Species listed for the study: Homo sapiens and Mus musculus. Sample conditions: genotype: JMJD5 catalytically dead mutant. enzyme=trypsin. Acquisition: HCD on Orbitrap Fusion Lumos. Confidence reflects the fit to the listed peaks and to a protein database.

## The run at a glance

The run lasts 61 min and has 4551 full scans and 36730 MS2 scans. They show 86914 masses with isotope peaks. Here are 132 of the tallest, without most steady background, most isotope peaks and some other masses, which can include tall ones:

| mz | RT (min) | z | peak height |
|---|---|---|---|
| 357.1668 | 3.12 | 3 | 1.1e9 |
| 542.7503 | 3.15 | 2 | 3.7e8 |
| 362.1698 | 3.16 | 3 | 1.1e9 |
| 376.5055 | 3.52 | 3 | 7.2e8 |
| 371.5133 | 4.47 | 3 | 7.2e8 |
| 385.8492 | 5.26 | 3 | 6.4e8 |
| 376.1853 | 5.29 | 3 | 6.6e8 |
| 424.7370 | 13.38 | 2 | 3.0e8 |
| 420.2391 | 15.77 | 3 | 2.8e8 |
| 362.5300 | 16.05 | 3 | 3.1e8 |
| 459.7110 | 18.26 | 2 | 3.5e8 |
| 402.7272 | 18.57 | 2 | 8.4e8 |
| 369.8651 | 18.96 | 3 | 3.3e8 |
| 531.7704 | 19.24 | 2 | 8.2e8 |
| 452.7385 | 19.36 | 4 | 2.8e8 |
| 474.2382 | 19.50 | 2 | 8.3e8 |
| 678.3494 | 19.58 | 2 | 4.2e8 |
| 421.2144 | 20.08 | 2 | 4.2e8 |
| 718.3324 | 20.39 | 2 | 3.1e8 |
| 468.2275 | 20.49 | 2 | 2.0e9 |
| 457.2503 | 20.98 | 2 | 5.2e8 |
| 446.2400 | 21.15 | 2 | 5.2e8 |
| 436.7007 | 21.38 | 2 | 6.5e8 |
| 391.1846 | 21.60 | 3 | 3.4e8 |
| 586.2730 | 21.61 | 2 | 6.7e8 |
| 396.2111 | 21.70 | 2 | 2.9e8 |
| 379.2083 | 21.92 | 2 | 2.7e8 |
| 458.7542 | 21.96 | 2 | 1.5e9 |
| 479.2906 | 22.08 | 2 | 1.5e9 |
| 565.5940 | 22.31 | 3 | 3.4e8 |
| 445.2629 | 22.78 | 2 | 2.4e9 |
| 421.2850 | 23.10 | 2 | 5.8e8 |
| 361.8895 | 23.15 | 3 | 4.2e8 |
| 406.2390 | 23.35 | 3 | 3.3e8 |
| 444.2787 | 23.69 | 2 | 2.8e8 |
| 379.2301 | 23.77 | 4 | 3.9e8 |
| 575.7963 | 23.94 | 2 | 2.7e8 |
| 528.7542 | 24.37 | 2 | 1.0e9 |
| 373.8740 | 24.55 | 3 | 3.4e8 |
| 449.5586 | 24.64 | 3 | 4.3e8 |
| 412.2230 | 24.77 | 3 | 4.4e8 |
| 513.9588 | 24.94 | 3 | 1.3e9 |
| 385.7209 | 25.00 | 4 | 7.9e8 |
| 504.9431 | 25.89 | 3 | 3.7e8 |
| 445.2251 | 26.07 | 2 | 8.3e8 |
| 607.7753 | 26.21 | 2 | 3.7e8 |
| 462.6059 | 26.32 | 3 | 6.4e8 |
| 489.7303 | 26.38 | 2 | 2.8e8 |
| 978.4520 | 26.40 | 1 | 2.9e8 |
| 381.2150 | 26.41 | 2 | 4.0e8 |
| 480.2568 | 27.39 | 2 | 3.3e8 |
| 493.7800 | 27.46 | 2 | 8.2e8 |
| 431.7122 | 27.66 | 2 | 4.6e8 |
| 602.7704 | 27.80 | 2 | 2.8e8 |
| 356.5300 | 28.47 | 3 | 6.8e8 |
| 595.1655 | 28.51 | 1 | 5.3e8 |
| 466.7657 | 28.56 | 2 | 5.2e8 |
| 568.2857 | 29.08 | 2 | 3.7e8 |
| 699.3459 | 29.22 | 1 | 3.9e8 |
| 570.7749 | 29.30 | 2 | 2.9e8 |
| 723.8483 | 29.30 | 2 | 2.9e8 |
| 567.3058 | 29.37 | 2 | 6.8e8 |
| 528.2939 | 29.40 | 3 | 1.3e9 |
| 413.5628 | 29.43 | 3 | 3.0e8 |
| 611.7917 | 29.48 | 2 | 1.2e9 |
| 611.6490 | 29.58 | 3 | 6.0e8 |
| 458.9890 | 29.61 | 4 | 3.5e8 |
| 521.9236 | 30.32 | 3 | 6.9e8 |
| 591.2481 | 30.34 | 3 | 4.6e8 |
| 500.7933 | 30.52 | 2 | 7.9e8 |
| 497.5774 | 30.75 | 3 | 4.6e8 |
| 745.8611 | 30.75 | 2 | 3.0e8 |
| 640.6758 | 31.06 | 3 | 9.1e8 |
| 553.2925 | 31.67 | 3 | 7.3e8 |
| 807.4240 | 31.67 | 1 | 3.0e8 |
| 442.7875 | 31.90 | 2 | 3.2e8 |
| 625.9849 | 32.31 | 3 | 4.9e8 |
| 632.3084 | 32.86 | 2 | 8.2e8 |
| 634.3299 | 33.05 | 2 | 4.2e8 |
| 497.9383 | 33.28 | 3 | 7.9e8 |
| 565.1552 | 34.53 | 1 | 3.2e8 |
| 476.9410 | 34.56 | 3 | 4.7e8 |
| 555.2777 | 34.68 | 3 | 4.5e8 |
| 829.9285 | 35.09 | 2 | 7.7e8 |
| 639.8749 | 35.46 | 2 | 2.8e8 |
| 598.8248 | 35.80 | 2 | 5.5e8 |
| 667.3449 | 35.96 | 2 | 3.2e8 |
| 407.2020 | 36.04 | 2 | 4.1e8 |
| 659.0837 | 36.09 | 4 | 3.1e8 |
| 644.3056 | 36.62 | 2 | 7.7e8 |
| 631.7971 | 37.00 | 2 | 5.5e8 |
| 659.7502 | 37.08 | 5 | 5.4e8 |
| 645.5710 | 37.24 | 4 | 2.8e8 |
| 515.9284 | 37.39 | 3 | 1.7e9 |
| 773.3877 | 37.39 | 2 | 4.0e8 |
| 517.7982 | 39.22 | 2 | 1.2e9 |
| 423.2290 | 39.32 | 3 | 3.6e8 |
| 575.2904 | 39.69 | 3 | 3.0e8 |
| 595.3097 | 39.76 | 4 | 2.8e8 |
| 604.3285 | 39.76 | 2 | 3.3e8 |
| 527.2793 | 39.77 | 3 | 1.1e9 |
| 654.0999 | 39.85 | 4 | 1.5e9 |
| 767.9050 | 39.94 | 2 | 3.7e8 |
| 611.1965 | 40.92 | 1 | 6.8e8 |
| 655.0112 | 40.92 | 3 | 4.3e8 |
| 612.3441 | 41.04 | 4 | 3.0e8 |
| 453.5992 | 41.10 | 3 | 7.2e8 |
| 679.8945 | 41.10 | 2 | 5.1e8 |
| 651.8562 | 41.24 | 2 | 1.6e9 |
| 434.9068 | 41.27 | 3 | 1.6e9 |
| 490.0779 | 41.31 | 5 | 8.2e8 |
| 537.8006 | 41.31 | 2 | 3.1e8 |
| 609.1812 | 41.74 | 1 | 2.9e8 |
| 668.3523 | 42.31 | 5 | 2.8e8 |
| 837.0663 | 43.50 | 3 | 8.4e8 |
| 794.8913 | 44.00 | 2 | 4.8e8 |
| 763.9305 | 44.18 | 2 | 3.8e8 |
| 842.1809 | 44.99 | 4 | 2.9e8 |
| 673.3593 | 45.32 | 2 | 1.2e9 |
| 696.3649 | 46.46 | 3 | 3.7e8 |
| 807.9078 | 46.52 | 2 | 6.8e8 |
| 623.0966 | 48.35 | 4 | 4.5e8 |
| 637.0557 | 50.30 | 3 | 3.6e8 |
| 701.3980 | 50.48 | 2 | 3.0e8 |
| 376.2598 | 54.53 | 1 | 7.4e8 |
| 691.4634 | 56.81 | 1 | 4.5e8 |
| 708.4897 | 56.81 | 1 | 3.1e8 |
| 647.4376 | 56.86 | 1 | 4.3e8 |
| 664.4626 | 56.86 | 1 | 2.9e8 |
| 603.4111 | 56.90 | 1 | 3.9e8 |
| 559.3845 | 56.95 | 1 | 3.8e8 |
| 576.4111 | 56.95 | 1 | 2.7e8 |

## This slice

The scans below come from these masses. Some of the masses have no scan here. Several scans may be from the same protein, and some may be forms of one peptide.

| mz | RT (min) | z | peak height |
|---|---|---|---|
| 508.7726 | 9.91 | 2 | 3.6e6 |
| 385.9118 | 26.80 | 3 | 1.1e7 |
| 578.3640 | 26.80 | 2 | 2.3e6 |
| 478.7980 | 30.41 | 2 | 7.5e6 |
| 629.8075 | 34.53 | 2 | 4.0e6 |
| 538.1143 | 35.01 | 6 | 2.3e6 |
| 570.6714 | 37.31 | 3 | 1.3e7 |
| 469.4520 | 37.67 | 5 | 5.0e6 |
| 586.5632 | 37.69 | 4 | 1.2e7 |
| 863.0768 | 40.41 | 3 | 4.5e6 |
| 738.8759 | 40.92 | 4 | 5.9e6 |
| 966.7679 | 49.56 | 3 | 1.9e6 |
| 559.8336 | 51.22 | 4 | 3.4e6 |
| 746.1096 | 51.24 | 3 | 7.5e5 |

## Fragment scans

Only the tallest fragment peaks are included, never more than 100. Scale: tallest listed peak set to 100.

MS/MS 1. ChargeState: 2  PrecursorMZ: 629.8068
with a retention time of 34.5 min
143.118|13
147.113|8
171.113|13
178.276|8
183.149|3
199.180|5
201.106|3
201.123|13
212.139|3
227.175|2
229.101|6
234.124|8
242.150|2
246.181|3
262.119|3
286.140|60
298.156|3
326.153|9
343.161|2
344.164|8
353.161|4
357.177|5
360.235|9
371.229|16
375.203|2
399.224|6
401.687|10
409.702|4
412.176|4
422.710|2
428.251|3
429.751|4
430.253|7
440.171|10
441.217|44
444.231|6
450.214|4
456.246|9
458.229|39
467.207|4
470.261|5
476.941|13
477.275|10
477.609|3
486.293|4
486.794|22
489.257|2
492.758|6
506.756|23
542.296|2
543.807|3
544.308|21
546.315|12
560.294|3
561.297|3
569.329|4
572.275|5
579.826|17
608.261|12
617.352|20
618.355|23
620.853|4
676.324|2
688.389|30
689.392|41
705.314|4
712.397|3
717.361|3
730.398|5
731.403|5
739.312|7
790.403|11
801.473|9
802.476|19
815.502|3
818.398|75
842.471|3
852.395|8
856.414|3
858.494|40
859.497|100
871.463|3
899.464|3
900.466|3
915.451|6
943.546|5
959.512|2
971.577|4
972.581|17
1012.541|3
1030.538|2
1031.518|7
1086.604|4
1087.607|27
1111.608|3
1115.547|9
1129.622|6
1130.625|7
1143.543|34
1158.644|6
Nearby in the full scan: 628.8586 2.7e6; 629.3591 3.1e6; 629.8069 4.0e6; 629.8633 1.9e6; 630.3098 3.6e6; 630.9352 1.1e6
Peak labels: {"y2-H2O": 229.101, "y3-H2O": 326.153, "y3": 344.164, "b7++": 353.161, "b8++": 409.702, "a4": 412.176, "b4": 440.171, "y4": 441.217, "b9++": 458.229, "b10++": 506.756, "b11++": 572.275, "b6": 608.261, "b7": 705.314, "a8": 790.403, "b8": 818.398, "b9": 915.451, "a11": 1115.547, "b11": 1143.543}
Putative peptide: AAC[Carbamidomethyl]HPAPLPPMP (confident, 99%)
Protein: Sorting nexin-22 (SNX22, Q96L94)

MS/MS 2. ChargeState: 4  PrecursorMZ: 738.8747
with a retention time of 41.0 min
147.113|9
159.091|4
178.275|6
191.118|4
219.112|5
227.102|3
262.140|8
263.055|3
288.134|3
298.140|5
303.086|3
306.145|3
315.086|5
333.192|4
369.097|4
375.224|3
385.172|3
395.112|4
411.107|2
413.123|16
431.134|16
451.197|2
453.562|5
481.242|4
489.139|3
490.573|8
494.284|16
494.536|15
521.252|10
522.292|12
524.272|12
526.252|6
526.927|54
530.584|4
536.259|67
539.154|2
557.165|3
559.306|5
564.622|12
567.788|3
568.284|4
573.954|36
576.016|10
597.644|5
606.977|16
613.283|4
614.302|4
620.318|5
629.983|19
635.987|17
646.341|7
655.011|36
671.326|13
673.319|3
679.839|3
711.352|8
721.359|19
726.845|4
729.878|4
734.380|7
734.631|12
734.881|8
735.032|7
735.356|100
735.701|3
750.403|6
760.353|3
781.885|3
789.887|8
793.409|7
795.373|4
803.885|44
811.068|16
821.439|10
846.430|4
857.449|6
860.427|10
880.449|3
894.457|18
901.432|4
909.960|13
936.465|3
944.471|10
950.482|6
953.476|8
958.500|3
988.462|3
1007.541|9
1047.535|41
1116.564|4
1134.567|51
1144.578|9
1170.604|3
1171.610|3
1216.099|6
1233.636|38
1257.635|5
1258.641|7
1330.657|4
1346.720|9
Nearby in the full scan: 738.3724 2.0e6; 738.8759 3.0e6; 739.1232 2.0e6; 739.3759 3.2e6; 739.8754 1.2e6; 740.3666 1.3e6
Peak labels: {"y1": 147.113, "W immonium": 159.091, "internal PE": 227.102, "y2": 262.140, "internal PEA": 298.140, "y3": 375.224, "internal SPEA": 385.172, "b11+++": 490.573, "y4": 522.292, "y9++": 524.272, "internal PEALD": 526.252, "b12+++": 536.259, "y10++": 567.788, "b13+++": 573.954, "b14+++": 606.977, "b9++": 614.302, "b15+++": 635.987, "b10++": 671.326, "internal PEALDF": 673.319, "b17+++": 711.352, "b11-NH3++": 726.845, "b18+++": 735.032, "b11++": 735.356, "y6": 750.403, "b12-NH3++": 795.373, "b12++": 803.885, "b20+++": 811.068, "y7": 821.439, "b6-NH3": 857.449, "b13++": 860.427, "b14++": 909.960, "b15-H2O++": 944.471, "y8": 950.482, "b15++": 953.476, "y9": 1047.535, "y10-H2O": 1116.564, "y10": 1134.567, "b20++": 1216.099, "y11": 1233.636, "y12": 1346.720}
Putative peptide: RWERFVHSENQHLVSPEALDFLDK (confident, 99%)
Protein: Casein kinase II subunit alpha (CSNK2A1, P68400) (or a close relative)
Probable co-eluting peptide: FASYLTFSPSEVK [z=2] - b2 219.112, b3 306.145, y5 559.306, y6 646.341, y7 793.409, y8 894.457, y9 1007.541, y10 1170.604, y11 1257.635

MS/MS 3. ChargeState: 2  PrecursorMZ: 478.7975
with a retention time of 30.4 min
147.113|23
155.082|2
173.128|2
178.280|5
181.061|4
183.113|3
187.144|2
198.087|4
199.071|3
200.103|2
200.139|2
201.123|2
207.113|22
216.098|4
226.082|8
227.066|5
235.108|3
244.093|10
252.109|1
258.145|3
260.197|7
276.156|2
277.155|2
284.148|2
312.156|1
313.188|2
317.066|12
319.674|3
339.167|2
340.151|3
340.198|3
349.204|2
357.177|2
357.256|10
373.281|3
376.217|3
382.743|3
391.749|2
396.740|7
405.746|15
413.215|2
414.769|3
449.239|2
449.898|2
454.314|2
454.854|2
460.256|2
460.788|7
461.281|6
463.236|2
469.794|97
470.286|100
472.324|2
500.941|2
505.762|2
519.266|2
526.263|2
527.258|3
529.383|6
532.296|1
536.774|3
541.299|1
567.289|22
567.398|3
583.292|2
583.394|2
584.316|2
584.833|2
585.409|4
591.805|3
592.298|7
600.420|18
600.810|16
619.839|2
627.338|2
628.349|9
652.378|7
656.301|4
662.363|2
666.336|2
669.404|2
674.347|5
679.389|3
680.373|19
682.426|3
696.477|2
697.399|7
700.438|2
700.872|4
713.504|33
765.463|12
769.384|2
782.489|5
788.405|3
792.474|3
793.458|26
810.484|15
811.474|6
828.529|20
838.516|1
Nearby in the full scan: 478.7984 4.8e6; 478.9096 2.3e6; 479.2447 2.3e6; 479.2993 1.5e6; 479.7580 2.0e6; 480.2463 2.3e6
Peak labels: {"y1": 147.113, "a2": 216.098, "b2-H2O": 226.082, "b2-NH3": 227.066, "b2": 244.093, "y2": 260.197, "b5-NH3++": 284.148, "b3-H2O": 339.167, "b3-NH3": 340.151, "b6-H2O++": 340.198, "b6++": 349.204, "b3": 357.177, "y6++": 357.256, "y3": 373.281, "b7-H2O++": 396.740, "b7++": 405.746, "y7++": 414.769, "internal LARL": 454.314, "prec-H2O++": 469.794, "prec-NH3++": 470.286, "y4": 529.383, "b5-NH3": 567.289, "y5-NH3": 583.394, "b5": 584.316, "y5": 600.420, "a6": 669.404, "b6-H2O": 679.389, "b6-NH3": 680.373, "y6-NH3": 696.477, "b6": 697.399, "y6": 713.504, "a7": 782.489, "b7-H2O": 792.474, "b7-NH3": 793.458, "b7": 810.484, "y7": 828.529}
Putative peptide: QDLARLLK (confident, 99%)
Protein: Keratin, type II cytoskeletal 6A (KRT6A, P02538) (or a close relative), a common contaminant

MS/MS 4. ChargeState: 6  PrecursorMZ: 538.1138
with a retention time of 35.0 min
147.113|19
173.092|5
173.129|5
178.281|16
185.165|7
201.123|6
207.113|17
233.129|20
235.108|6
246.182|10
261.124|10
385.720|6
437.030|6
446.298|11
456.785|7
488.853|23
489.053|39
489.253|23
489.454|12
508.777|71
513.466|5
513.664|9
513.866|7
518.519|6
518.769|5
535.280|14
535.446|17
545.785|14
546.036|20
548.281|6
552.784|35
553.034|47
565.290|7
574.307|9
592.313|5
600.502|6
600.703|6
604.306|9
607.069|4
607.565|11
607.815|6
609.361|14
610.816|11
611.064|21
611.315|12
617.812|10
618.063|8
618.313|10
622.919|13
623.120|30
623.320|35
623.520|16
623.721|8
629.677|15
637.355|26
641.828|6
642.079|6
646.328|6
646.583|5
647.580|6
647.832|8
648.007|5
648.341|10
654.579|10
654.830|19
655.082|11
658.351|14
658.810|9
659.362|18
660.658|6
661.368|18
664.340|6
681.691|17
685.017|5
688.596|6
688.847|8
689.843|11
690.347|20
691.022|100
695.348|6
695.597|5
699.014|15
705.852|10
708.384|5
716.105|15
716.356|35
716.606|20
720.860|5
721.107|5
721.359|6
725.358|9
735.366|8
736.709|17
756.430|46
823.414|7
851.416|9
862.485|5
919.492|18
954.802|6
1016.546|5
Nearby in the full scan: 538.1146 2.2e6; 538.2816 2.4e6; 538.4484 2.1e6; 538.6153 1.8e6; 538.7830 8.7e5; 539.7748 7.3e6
Peak labels: {"y1": 147.113, "y3++": 173.129, "y2": 246.182, "y4": 446.298, "y8++": 508.777, "prec-NH3^6": 535.280, "prec-NH3^6 13C": 535.446, "internal LRYD": 548.281, "y5": 609.361, "y10++": 641.828, "b16+++": 648.007, "b16+++ 13C": 648.341, "b5": 661.368, "b17+++": 691.022, "b18+++": 736.709, "y6": 756.430, "b20+++": 823.414, "y7": 919.492, "y8": 1016.546}
Putative peptide: LLRYDHQSRLTAREAMEHPYFYTVVK (fairly confident, 90%)
Protein: Casein kinase II subunit alpha (CSNK2A1, P68400) (or a close relative)

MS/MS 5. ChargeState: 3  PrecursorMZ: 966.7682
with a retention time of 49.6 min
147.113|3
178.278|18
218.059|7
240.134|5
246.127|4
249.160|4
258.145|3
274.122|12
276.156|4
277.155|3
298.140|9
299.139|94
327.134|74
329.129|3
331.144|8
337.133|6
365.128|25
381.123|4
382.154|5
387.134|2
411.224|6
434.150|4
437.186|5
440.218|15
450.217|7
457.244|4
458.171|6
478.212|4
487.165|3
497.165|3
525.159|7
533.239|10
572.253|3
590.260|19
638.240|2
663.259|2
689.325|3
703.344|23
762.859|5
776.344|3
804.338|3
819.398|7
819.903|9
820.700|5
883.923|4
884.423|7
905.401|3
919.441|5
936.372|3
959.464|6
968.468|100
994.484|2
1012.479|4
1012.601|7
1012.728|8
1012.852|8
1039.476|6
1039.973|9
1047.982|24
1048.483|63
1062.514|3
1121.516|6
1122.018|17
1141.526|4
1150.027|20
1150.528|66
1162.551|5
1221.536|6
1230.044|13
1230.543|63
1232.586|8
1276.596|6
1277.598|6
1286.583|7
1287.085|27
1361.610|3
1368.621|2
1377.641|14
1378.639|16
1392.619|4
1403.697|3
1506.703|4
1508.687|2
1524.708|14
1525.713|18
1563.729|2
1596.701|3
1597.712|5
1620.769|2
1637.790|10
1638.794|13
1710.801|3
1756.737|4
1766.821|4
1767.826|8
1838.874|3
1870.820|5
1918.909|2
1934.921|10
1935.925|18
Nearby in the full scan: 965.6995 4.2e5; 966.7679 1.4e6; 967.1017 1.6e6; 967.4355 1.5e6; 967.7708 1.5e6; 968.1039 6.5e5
Peak labels: {"y1": 147.113, "y2-H2O": 258.145, "y2": 276.156, "internal PAE": 298.140, "a2": 299.139, "b2": 327.134, "internal C[Carbamidomethyl]PA": 329.129, "internal LC[Carbamidomethyl]G": 331.144, "internal C[Carbamidomethyl]GF": 365.128, "internal PC[Carbamidomethyl]E": 387.134, "internal PAEL": 411.224, "internal YLC[Carbamidomethyl]": 437.186, "b3": 440.218, "internal C[Carbamidomethyl]PAE": 458.171, "internal LC[Carbamidomethyl]GF": 478.212, "internal C[Carbamidomethyl]GFC[Carbamidomethyl]": 525.159, "y4": 533.239, "y5-H2O": 572.253, "y5": 590.260, "y12++": 689.325, "y6": 703.344, "y13++": 762.859, "a6": 776.344, "b6": 804.338, "y14++": 819.398, "y14++ 13C": 819.903, "y15++": 883.923, "y15++ 13C": 884.423, "y8": 905.401, "y16++": 919.441, "y18-NH3++": 1039.476, "y18-NH3++ 13C": 1039.973, "y18++": 1047.982, "y19++": 1121.516, "y19++ 13C": 1122.018, "y20++": 1150.027, "y10": 1162.551, "y21-NH3++": 1221.536, "y21++": 1230.044, "y11": 1276.596, "y11 13C": 1277.598, "y22++": 1286.583, "y12": 1377.641, "y12 13C": 1378.639, "y13-H2O": 1506.703, "y13": 1524.708, "y13 13C": 1525.713, "y14-NH3": 1620.769, "y14": 1637.790, "y14 13C": 1638.794, "y15": 1766.821, "y15 13C": 1767.826, "y17": 1934.921, "y17 13C": 1935.925}
Putative peptide: YYLC[Carbamidomethyl]GFC[Carbamidomethyl]PAELFTNTRSDLGPC[Carbamidomethyl]EK (confident, 99%)
Protein: Luc7-like protein 3 (LUC7L3, O95232)

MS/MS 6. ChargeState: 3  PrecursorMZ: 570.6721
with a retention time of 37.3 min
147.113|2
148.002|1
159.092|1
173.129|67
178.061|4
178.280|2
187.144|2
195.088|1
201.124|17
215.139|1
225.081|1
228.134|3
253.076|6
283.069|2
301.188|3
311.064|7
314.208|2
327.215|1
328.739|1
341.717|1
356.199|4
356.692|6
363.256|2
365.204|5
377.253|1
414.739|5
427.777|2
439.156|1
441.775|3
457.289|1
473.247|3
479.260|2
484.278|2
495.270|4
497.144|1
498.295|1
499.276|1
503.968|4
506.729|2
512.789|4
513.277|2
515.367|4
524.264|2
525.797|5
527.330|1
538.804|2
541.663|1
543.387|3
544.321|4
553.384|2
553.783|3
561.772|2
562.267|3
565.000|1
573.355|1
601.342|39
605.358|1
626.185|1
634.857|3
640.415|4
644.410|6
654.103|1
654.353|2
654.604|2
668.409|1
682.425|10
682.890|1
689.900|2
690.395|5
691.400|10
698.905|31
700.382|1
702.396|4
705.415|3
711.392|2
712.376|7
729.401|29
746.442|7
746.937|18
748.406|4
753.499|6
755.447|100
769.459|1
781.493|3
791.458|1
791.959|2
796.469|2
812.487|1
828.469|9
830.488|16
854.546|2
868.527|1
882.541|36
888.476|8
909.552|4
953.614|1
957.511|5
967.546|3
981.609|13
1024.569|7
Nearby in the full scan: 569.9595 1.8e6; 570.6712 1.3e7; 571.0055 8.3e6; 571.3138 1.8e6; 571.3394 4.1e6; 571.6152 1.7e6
Peak labels: {"y1": 147.113, "a2": 173.129, "b2": 201.124, "internal VQ": 228.134, "y3": 301.188, "b3": 314.208, "internal IGR": 327.215, "y7-H2O++": 356.199, "y7-NH3++": 356.692, "y7++": 365.204, "b7++": 377.253, "y8++": 414.739, "b8++": 441.775, "y4": 457.289, "y9++": 479.260, "y14+++": 503.968, "b5": 527.330, "y15+++": 541.663, "y5": 544.321, "prec-NH3+++": 565.000, "y6": 601.342, "b6": 640.415, "y13-H2O++": 689.900, "y13-NH3++": 690.395, "y13++": 698.905, "b13++": 705.415, "y7-H2O": 711.392, "y7-NH3": 712.376, "y7": 729.401, "y14-H2O++": 746.442, "y14-NH3++": 746.937, "b7": 753.499, "y14++": 755.447, "y8": 828.469, "a8": 854.546, "b8": 882.541, "a9": 953.614, "y9": 957.511, "b9": 981.609}
Putative peptide: SIIGRLLEVQGSRPGK (confident, 99%)
Protein: Serine/threonine-protein phosphatase PP1-alpha catalytic subunit (PPP1CA, P62136)

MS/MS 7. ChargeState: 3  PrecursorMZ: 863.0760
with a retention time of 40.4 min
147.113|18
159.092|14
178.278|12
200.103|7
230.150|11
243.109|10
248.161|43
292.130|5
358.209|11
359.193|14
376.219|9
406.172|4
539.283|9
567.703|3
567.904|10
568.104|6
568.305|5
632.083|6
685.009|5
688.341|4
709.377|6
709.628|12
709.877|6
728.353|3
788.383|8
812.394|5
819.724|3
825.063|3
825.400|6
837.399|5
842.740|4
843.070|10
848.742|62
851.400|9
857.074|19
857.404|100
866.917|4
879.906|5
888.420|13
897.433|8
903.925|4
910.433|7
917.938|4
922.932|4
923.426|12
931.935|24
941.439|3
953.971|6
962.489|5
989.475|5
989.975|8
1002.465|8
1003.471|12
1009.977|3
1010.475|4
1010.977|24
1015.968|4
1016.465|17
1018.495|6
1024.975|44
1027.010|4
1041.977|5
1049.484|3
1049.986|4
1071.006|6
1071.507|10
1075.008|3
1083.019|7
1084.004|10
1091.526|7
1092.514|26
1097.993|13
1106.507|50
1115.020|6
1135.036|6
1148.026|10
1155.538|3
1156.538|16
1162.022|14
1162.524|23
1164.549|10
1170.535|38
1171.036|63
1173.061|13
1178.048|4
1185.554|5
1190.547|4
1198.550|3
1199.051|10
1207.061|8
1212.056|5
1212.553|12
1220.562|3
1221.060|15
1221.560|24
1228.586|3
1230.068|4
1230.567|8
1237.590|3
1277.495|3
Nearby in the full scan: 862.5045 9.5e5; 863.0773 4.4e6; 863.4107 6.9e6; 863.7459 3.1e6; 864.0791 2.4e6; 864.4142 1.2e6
Peak labels: {"y1": 147.113, "W immonium": 159.092, "internal AQ": 200.103, "y2-H2O": 230.150, "b2": 243.109, "y2": 248.161, "internal QY": 292.130, "y3-H2O": 358.209, "y3-NH3": 359.193, "y3": 376.219, "b3": 406.172, "y4": 539.283, "b11++": 688.341, "y12++": 728.353, "b13++": 788.383, "y6": 812.394, "y20+++": 825.063, "y20+++ 13C": 825.400, "prec-H2O+++": 857.074, "prec-NH3+++": 857.404, "b15-NH3++": 879.906, "b15++": 888.420, "y15-NH3++": 897.433, "b16-H2O++": 922.932, "y7-H2O": 923.426, "b16++": 931.935, "y7": 941.439, "y16-NH3++": 953.971, "y16++": 962.489, "b17-H2O++": 1015.968, "b17-NH3++": 1016.465, "y17-NH3++": 1018.495, "b17++": 1024.975, "y17++": 1027.010, "y18-NH3++": 1083.019, "y18++": 1091.526, "b18-NH3++": 1097.993, "b18++": 1106.507, "b19-NH3++": 1162.022, "b19-NH3++ 13C": 1162.524, "y19-NH3++": 1164.549, "b19++": 1170.535, "b19++ 13C": 1171.036, "y19++": 1173.061, "b20-H2O++": 1212.056, "y10": 1212.553, "b20++": 1221.060, "b20++ 13C": 1221.560, "y20-NH3++": 1228.586}
Putative peptide: [Carbamyl]-AQYEEIAQRSRAEAESWYQTK (leaning, 80%); or anything else (doubtful, 20%)
Protein: Keratin, type II cytoskeletal 6A (KRT6A, P02538) (or a close relative), a common contaminant, if the peptide is right

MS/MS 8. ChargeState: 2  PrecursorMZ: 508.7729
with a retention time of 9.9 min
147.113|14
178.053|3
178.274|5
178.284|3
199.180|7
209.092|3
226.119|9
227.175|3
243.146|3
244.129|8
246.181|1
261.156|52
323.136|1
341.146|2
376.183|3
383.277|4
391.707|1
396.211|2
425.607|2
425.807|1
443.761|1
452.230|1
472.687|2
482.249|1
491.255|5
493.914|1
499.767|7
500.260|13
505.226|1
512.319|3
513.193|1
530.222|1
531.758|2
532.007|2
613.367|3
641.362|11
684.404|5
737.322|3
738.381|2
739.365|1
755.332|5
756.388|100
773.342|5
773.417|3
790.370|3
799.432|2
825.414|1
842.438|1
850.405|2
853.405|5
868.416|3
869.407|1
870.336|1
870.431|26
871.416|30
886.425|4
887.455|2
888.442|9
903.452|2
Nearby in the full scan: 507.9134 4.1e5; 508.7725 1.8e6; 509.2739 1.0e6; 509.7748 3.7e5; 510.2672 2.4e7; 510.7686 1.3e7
Peak labels: {"y1": 147.113, "a2": 199.180, "b2": 227.175, "y2-H2O": 243.146, "y2-NH3": 244.129, "y2": 261.156, "y3": 376.183, "b3": 383.277, "y7++": 452.230, "prec-H2O++": 499.767, "prec-NH3++": 500.260, "y4": 505.226, "b4": 512.319, "internal REED": 530.222, "a5": 613.367, "b5": 641.362, "b6-H2O": 738.381, "b6-NH3": 739.365, "b6": 756.388, "y6-NH3": 773.342, "y6": 790.370, "a7": 842.438, "b7-NH3": 853.405, "b7": 870.431, "y7-NH3": 886.425, "y7": 903.452}
Putative peptide: LLREEDNK (confident, 99%)
Protein: Stromal membrane-associated protein 1 (SMAP1, Q8IYB5)

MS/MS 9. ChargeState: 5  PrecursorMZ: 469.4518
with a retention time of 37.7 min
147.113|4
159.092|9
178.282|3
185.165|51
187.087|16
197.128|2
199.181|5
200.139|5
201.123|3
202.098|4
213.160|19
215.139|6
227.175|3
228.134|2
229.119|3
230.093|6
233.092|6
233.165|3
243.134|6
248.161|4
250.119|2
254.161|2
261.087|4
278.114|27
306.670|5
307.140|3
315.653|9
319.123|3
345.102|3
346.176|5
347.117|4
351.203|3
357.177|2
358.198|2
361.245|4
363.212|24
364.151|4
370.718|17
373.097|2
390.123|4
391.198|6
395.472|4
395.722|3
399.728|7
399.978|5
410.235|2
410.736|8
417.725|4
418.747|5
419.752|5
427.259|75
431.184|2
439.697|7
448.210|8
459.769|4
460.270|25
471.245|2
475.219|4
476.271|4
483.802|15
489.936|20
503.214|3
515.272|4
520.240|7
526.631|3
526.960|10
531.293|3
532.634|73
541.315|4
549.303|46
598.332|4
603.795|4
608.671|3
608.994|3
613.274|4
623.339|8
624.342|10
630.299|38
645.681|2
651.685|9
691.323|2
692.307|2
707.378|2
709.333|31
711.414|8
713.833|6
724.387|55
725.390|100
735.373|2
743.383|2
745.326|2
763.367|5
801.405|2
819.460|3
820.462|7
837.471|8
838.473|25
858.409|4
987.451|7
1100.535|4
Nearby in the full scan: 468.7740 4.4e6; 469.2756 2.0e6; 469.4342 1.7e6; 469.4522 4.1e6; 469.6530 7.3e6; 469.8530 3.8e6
Peak labels: {"y1": 147.113, "a2": 250.119, "b2-NH3": 261.087, "b2": 278.114, "internal NIE": 357.177, "y6++": 370.718, "b3": 391.198, "y7-NH3++": 418.747, "y7++": 427.259, "internal IELD": 471.245, "y8++": 483.802, "b4-NH3": 503.214, "internal PRFN": 515.272, "b4": 520.240, "y13+++": 532.634, "y9++": 541.315, "y10++": 598.332, "y15+++": 608.671, "internal PRFND": 630.299, "y16+++": 651.685, "internal PRFNDI": 743.383}
Putative peptide: YNIELDPRFNDILGRHSRK (confident, 99%)
Protein: Casein kinase II subunit alpha (CSNK2A1, P68400) (or a close relative)
Probable co-eluting peptide: VLTFDLTK [z=2] - b2 213.160, y2 248.161, y3 361.245, y4 476.271, y5 623.339, y6 724.387, y7 837.471

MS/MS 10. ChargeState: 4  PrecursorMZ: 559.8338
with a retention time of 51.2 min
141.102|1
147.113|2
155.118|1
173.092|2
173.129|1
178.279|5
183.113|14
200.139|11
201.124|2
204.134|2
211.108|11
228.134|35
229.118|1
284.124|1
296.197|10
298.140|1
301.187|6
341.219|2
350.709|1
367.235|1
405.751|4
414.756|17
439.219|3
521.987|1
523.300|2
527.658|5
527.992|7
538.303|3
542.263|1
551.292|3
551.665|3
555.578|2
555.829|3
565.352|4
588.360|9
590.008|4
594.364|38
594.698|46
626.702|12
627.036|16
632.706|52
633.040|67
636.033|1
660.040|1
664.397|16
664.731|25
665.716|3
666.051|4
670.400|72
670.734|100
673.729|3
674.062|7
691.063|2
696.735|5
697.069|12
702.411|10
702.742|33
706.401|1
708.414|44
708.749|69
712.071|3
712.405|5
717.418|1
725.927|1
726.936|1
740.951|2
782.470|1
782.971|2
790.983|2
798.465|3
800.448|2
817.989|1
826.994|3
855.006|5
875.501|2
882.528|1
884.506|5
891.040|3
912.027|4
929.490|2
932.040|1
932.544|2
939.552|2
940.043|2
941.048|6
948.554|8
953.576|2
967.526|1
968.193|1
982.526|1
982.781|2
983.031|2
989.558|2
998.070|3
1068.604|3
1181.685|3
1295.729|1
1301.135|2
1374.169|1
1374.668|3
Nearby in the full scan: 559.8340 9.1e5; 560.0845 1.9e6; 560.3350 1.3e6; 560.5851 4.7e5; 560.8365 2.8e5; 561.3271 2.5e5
Peak labels: {"y1": 147.113, "a2": 200.139, "y2": 204.134, "b2-NH3": 211.108, "b2": 228.134, "y3": 301.187, "b3": 341.219, "y8-H2O++": 405.751, "y8++": 414.756, "b4-NH3": 439.219, "y14+++": 527.658, "y14+++ 13C": 527.992, "prec-NH3++++": 555.578, "prec-NH3++++ 13C": 555.829, "y15+++": 565.352, "y16+++": 594.364, "y16+++ 13C": 594.698, "y17+++": 632.706, "y17+++ 13C": 633.040, "y19+++": 708.414, "y19+++ 13C": 708.749, "y7-NH3": 712.405, "y13-NH3++": 725.927, "y14-NH3++": 782.470, "y14-NH3++ 13C": 782.971, "y14++": 790.983, "y16-NH3++": 882.528, "y16++": 891.040, "y17-NH3++": 940.043, "y17++": 948.554}
Putative peptide: LNIDSIIQRLLEVRGSKPGK (confident, 99%)
Protein: Serine/threonine-protein phosphatase PP1-gamma catalytic subunit (PPP1CC, P36873)

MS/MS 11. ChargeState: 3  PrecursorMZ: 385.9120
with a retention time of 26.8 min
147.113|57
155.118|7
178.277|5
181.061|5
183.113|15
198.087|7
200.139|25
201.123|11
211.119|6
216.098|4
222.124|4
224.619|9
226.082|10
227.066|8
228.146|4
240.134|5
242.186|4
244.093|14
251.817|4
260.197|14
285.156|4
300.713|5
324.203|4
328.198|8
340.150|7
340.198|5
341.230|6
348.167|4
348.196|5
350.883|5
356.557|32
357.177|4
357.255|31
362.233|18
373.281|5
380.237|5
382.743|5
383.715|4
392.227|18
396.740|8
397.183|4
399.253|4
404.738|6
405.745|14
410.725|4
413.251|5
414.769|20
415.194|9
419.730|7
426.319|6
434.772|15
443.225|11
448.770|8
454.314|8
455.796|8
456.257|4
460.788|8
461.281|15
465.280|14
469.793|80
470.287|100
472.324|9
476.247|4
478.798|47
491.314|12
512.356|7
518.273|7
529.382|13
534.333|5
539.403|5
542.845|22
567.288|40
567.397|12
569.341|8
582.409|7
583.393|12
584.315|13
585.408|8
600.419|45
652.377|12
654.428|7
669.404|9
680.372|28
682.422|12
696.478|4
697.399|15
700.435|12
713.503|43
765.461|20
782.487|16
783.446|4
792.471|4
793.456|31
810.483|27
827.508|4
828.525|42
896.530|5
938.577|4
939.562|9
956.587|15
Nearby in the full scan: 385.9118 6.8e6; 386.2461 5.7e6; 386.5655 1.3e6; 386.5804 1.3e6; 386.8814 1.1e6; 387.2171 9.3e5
Relative to scan 3, the neutral mass is about 199.13 Da heavier. Shared peaks include that scan's y2, y3, y4, y5, y6, y6++, y7 and y7++. Moved by the same mass, divided by the ion's charge: that scan's b2 to 443.225 (b4 here), b5 to 783.446 (b7 here), b6 to 896.530 (b8 here), b6++ to 448.770 (b8++ here).
Peak labels: {"y1": 147.113, "b2-NH3": 183.113, "b2": 200.139, "internal QD-CO": 216.098, "internal AR": 228.146, "y2-H2O": 242.186, "internal QD": 244.093, "y2": 260.197, "y5++": 300.713, "b3": 328.198, "internal LAR": 341.230, "internal QDL": 357.177, "y6++": 357.255, "y9+++": 362.233, "y3": 373.281, "prec-NH3+++": 380.237, "b7-NH3++": 383.715, "b7++": 392.227, "y7++": 414.769, "b4": 443.225, "b8++": 448.770, "internal LARL": 454.314, "internal DLAR": 456.257, "y8-H2O++": 469.793, "y8-NH3++": 470.287, "y8++": 478.798, "y4-NH3": 512.356, "y4": 529.382, "y9-NH3++": 534.333, "y9++": 542.845, "y5-NH3": 583.393, "y5": 600.419, "y6-NH3": 696.478, "y6": 713.503, "b7": 783.446, "y7": 828.525, "b8": 896.530, "y8-H2O": 938.577, "y8-NH3": 939.562, "y8": 956.587}
Putative peptide: AKQDLARLLK (confident, 99%)
Protein: Keratin, type II cytoskeletal 6A (KRT6A, P02538) (or a close relative), a common contaminant

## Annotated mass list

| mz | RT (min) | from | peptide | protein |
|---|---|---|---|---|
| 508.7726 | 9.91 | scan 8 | LLREEDNK | SMAP1 |
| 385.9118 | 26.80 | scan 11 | AKQDLARLLK | KRT6A (or a close relative), a contaminant |
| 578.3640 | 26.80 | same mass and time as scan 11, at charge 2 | AKQDLARLLK | KRT6A (or a close relative), a contaminant |
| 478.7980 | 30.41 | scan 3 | QDLARLLK | KRT6A (or a close relative), a contaminant |
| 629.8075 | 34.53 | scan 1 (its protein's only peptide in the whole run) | AAC[Carbamidomethyl]HPAPLPPMP | SNX22 (rests on one peptide) |
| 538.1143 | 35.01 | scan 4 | LLRYDHQSRLTAREAMEHPYFYTVVK | CSNK2A1 (or a close relative) |
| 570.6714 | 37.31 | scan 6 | SIIGRLLEVQGSRPGK | PPP1CA |
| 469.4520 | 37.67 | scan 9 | YNIELDPRFNDILGRHSRK | CSNK2A1 (or a close relative) |
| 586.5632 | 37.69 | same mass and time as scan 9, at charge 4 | YNIELDPRFNDILGRHSRK | CSNK2A1 (or a close relative) |
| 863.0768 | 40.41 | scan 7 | [Carbamyl]-AQYEEIAQRSRAEAESWYQTK (uncertain) | KRT6A (or a close relative), a contaminant, if the peptide is right |
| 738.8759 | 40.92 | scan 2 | RWERFVHSENQHLVSPEALDFLDK | CSNK2A1 (or a close relative) |
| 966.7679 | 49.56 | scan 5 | YYLC[Carbamidomethyl]GFC[Carbamidomethyl]PAELFTNTRSDLGPC[Carbamidomethyl]EK | LUC7L3 |
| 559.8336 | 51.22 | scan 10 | LNIDSIIQRLLEVRGSKPGK | PPP1CC |
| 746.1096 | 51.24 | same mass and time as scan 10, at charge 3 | LNIDSIIQRLLEVRGSKPGK | PPP1CC |

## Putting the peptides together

- Scans 2, 4 and 9: 3 peptides of Casein kinase II subunit alpha (CSNK2A1, P68400). These scans cover residues 261-329 of its 391 residues. Each could also come from a close relative.
- Scans 3 and 11: 2 peptides of Keratin, type II cytoskeletal 6A (KRT6A, P02538), a common contaminant. These scans cover residues 437-446 of its 564 residues. Each could also come from a close relative. Scan 7 may belong here too.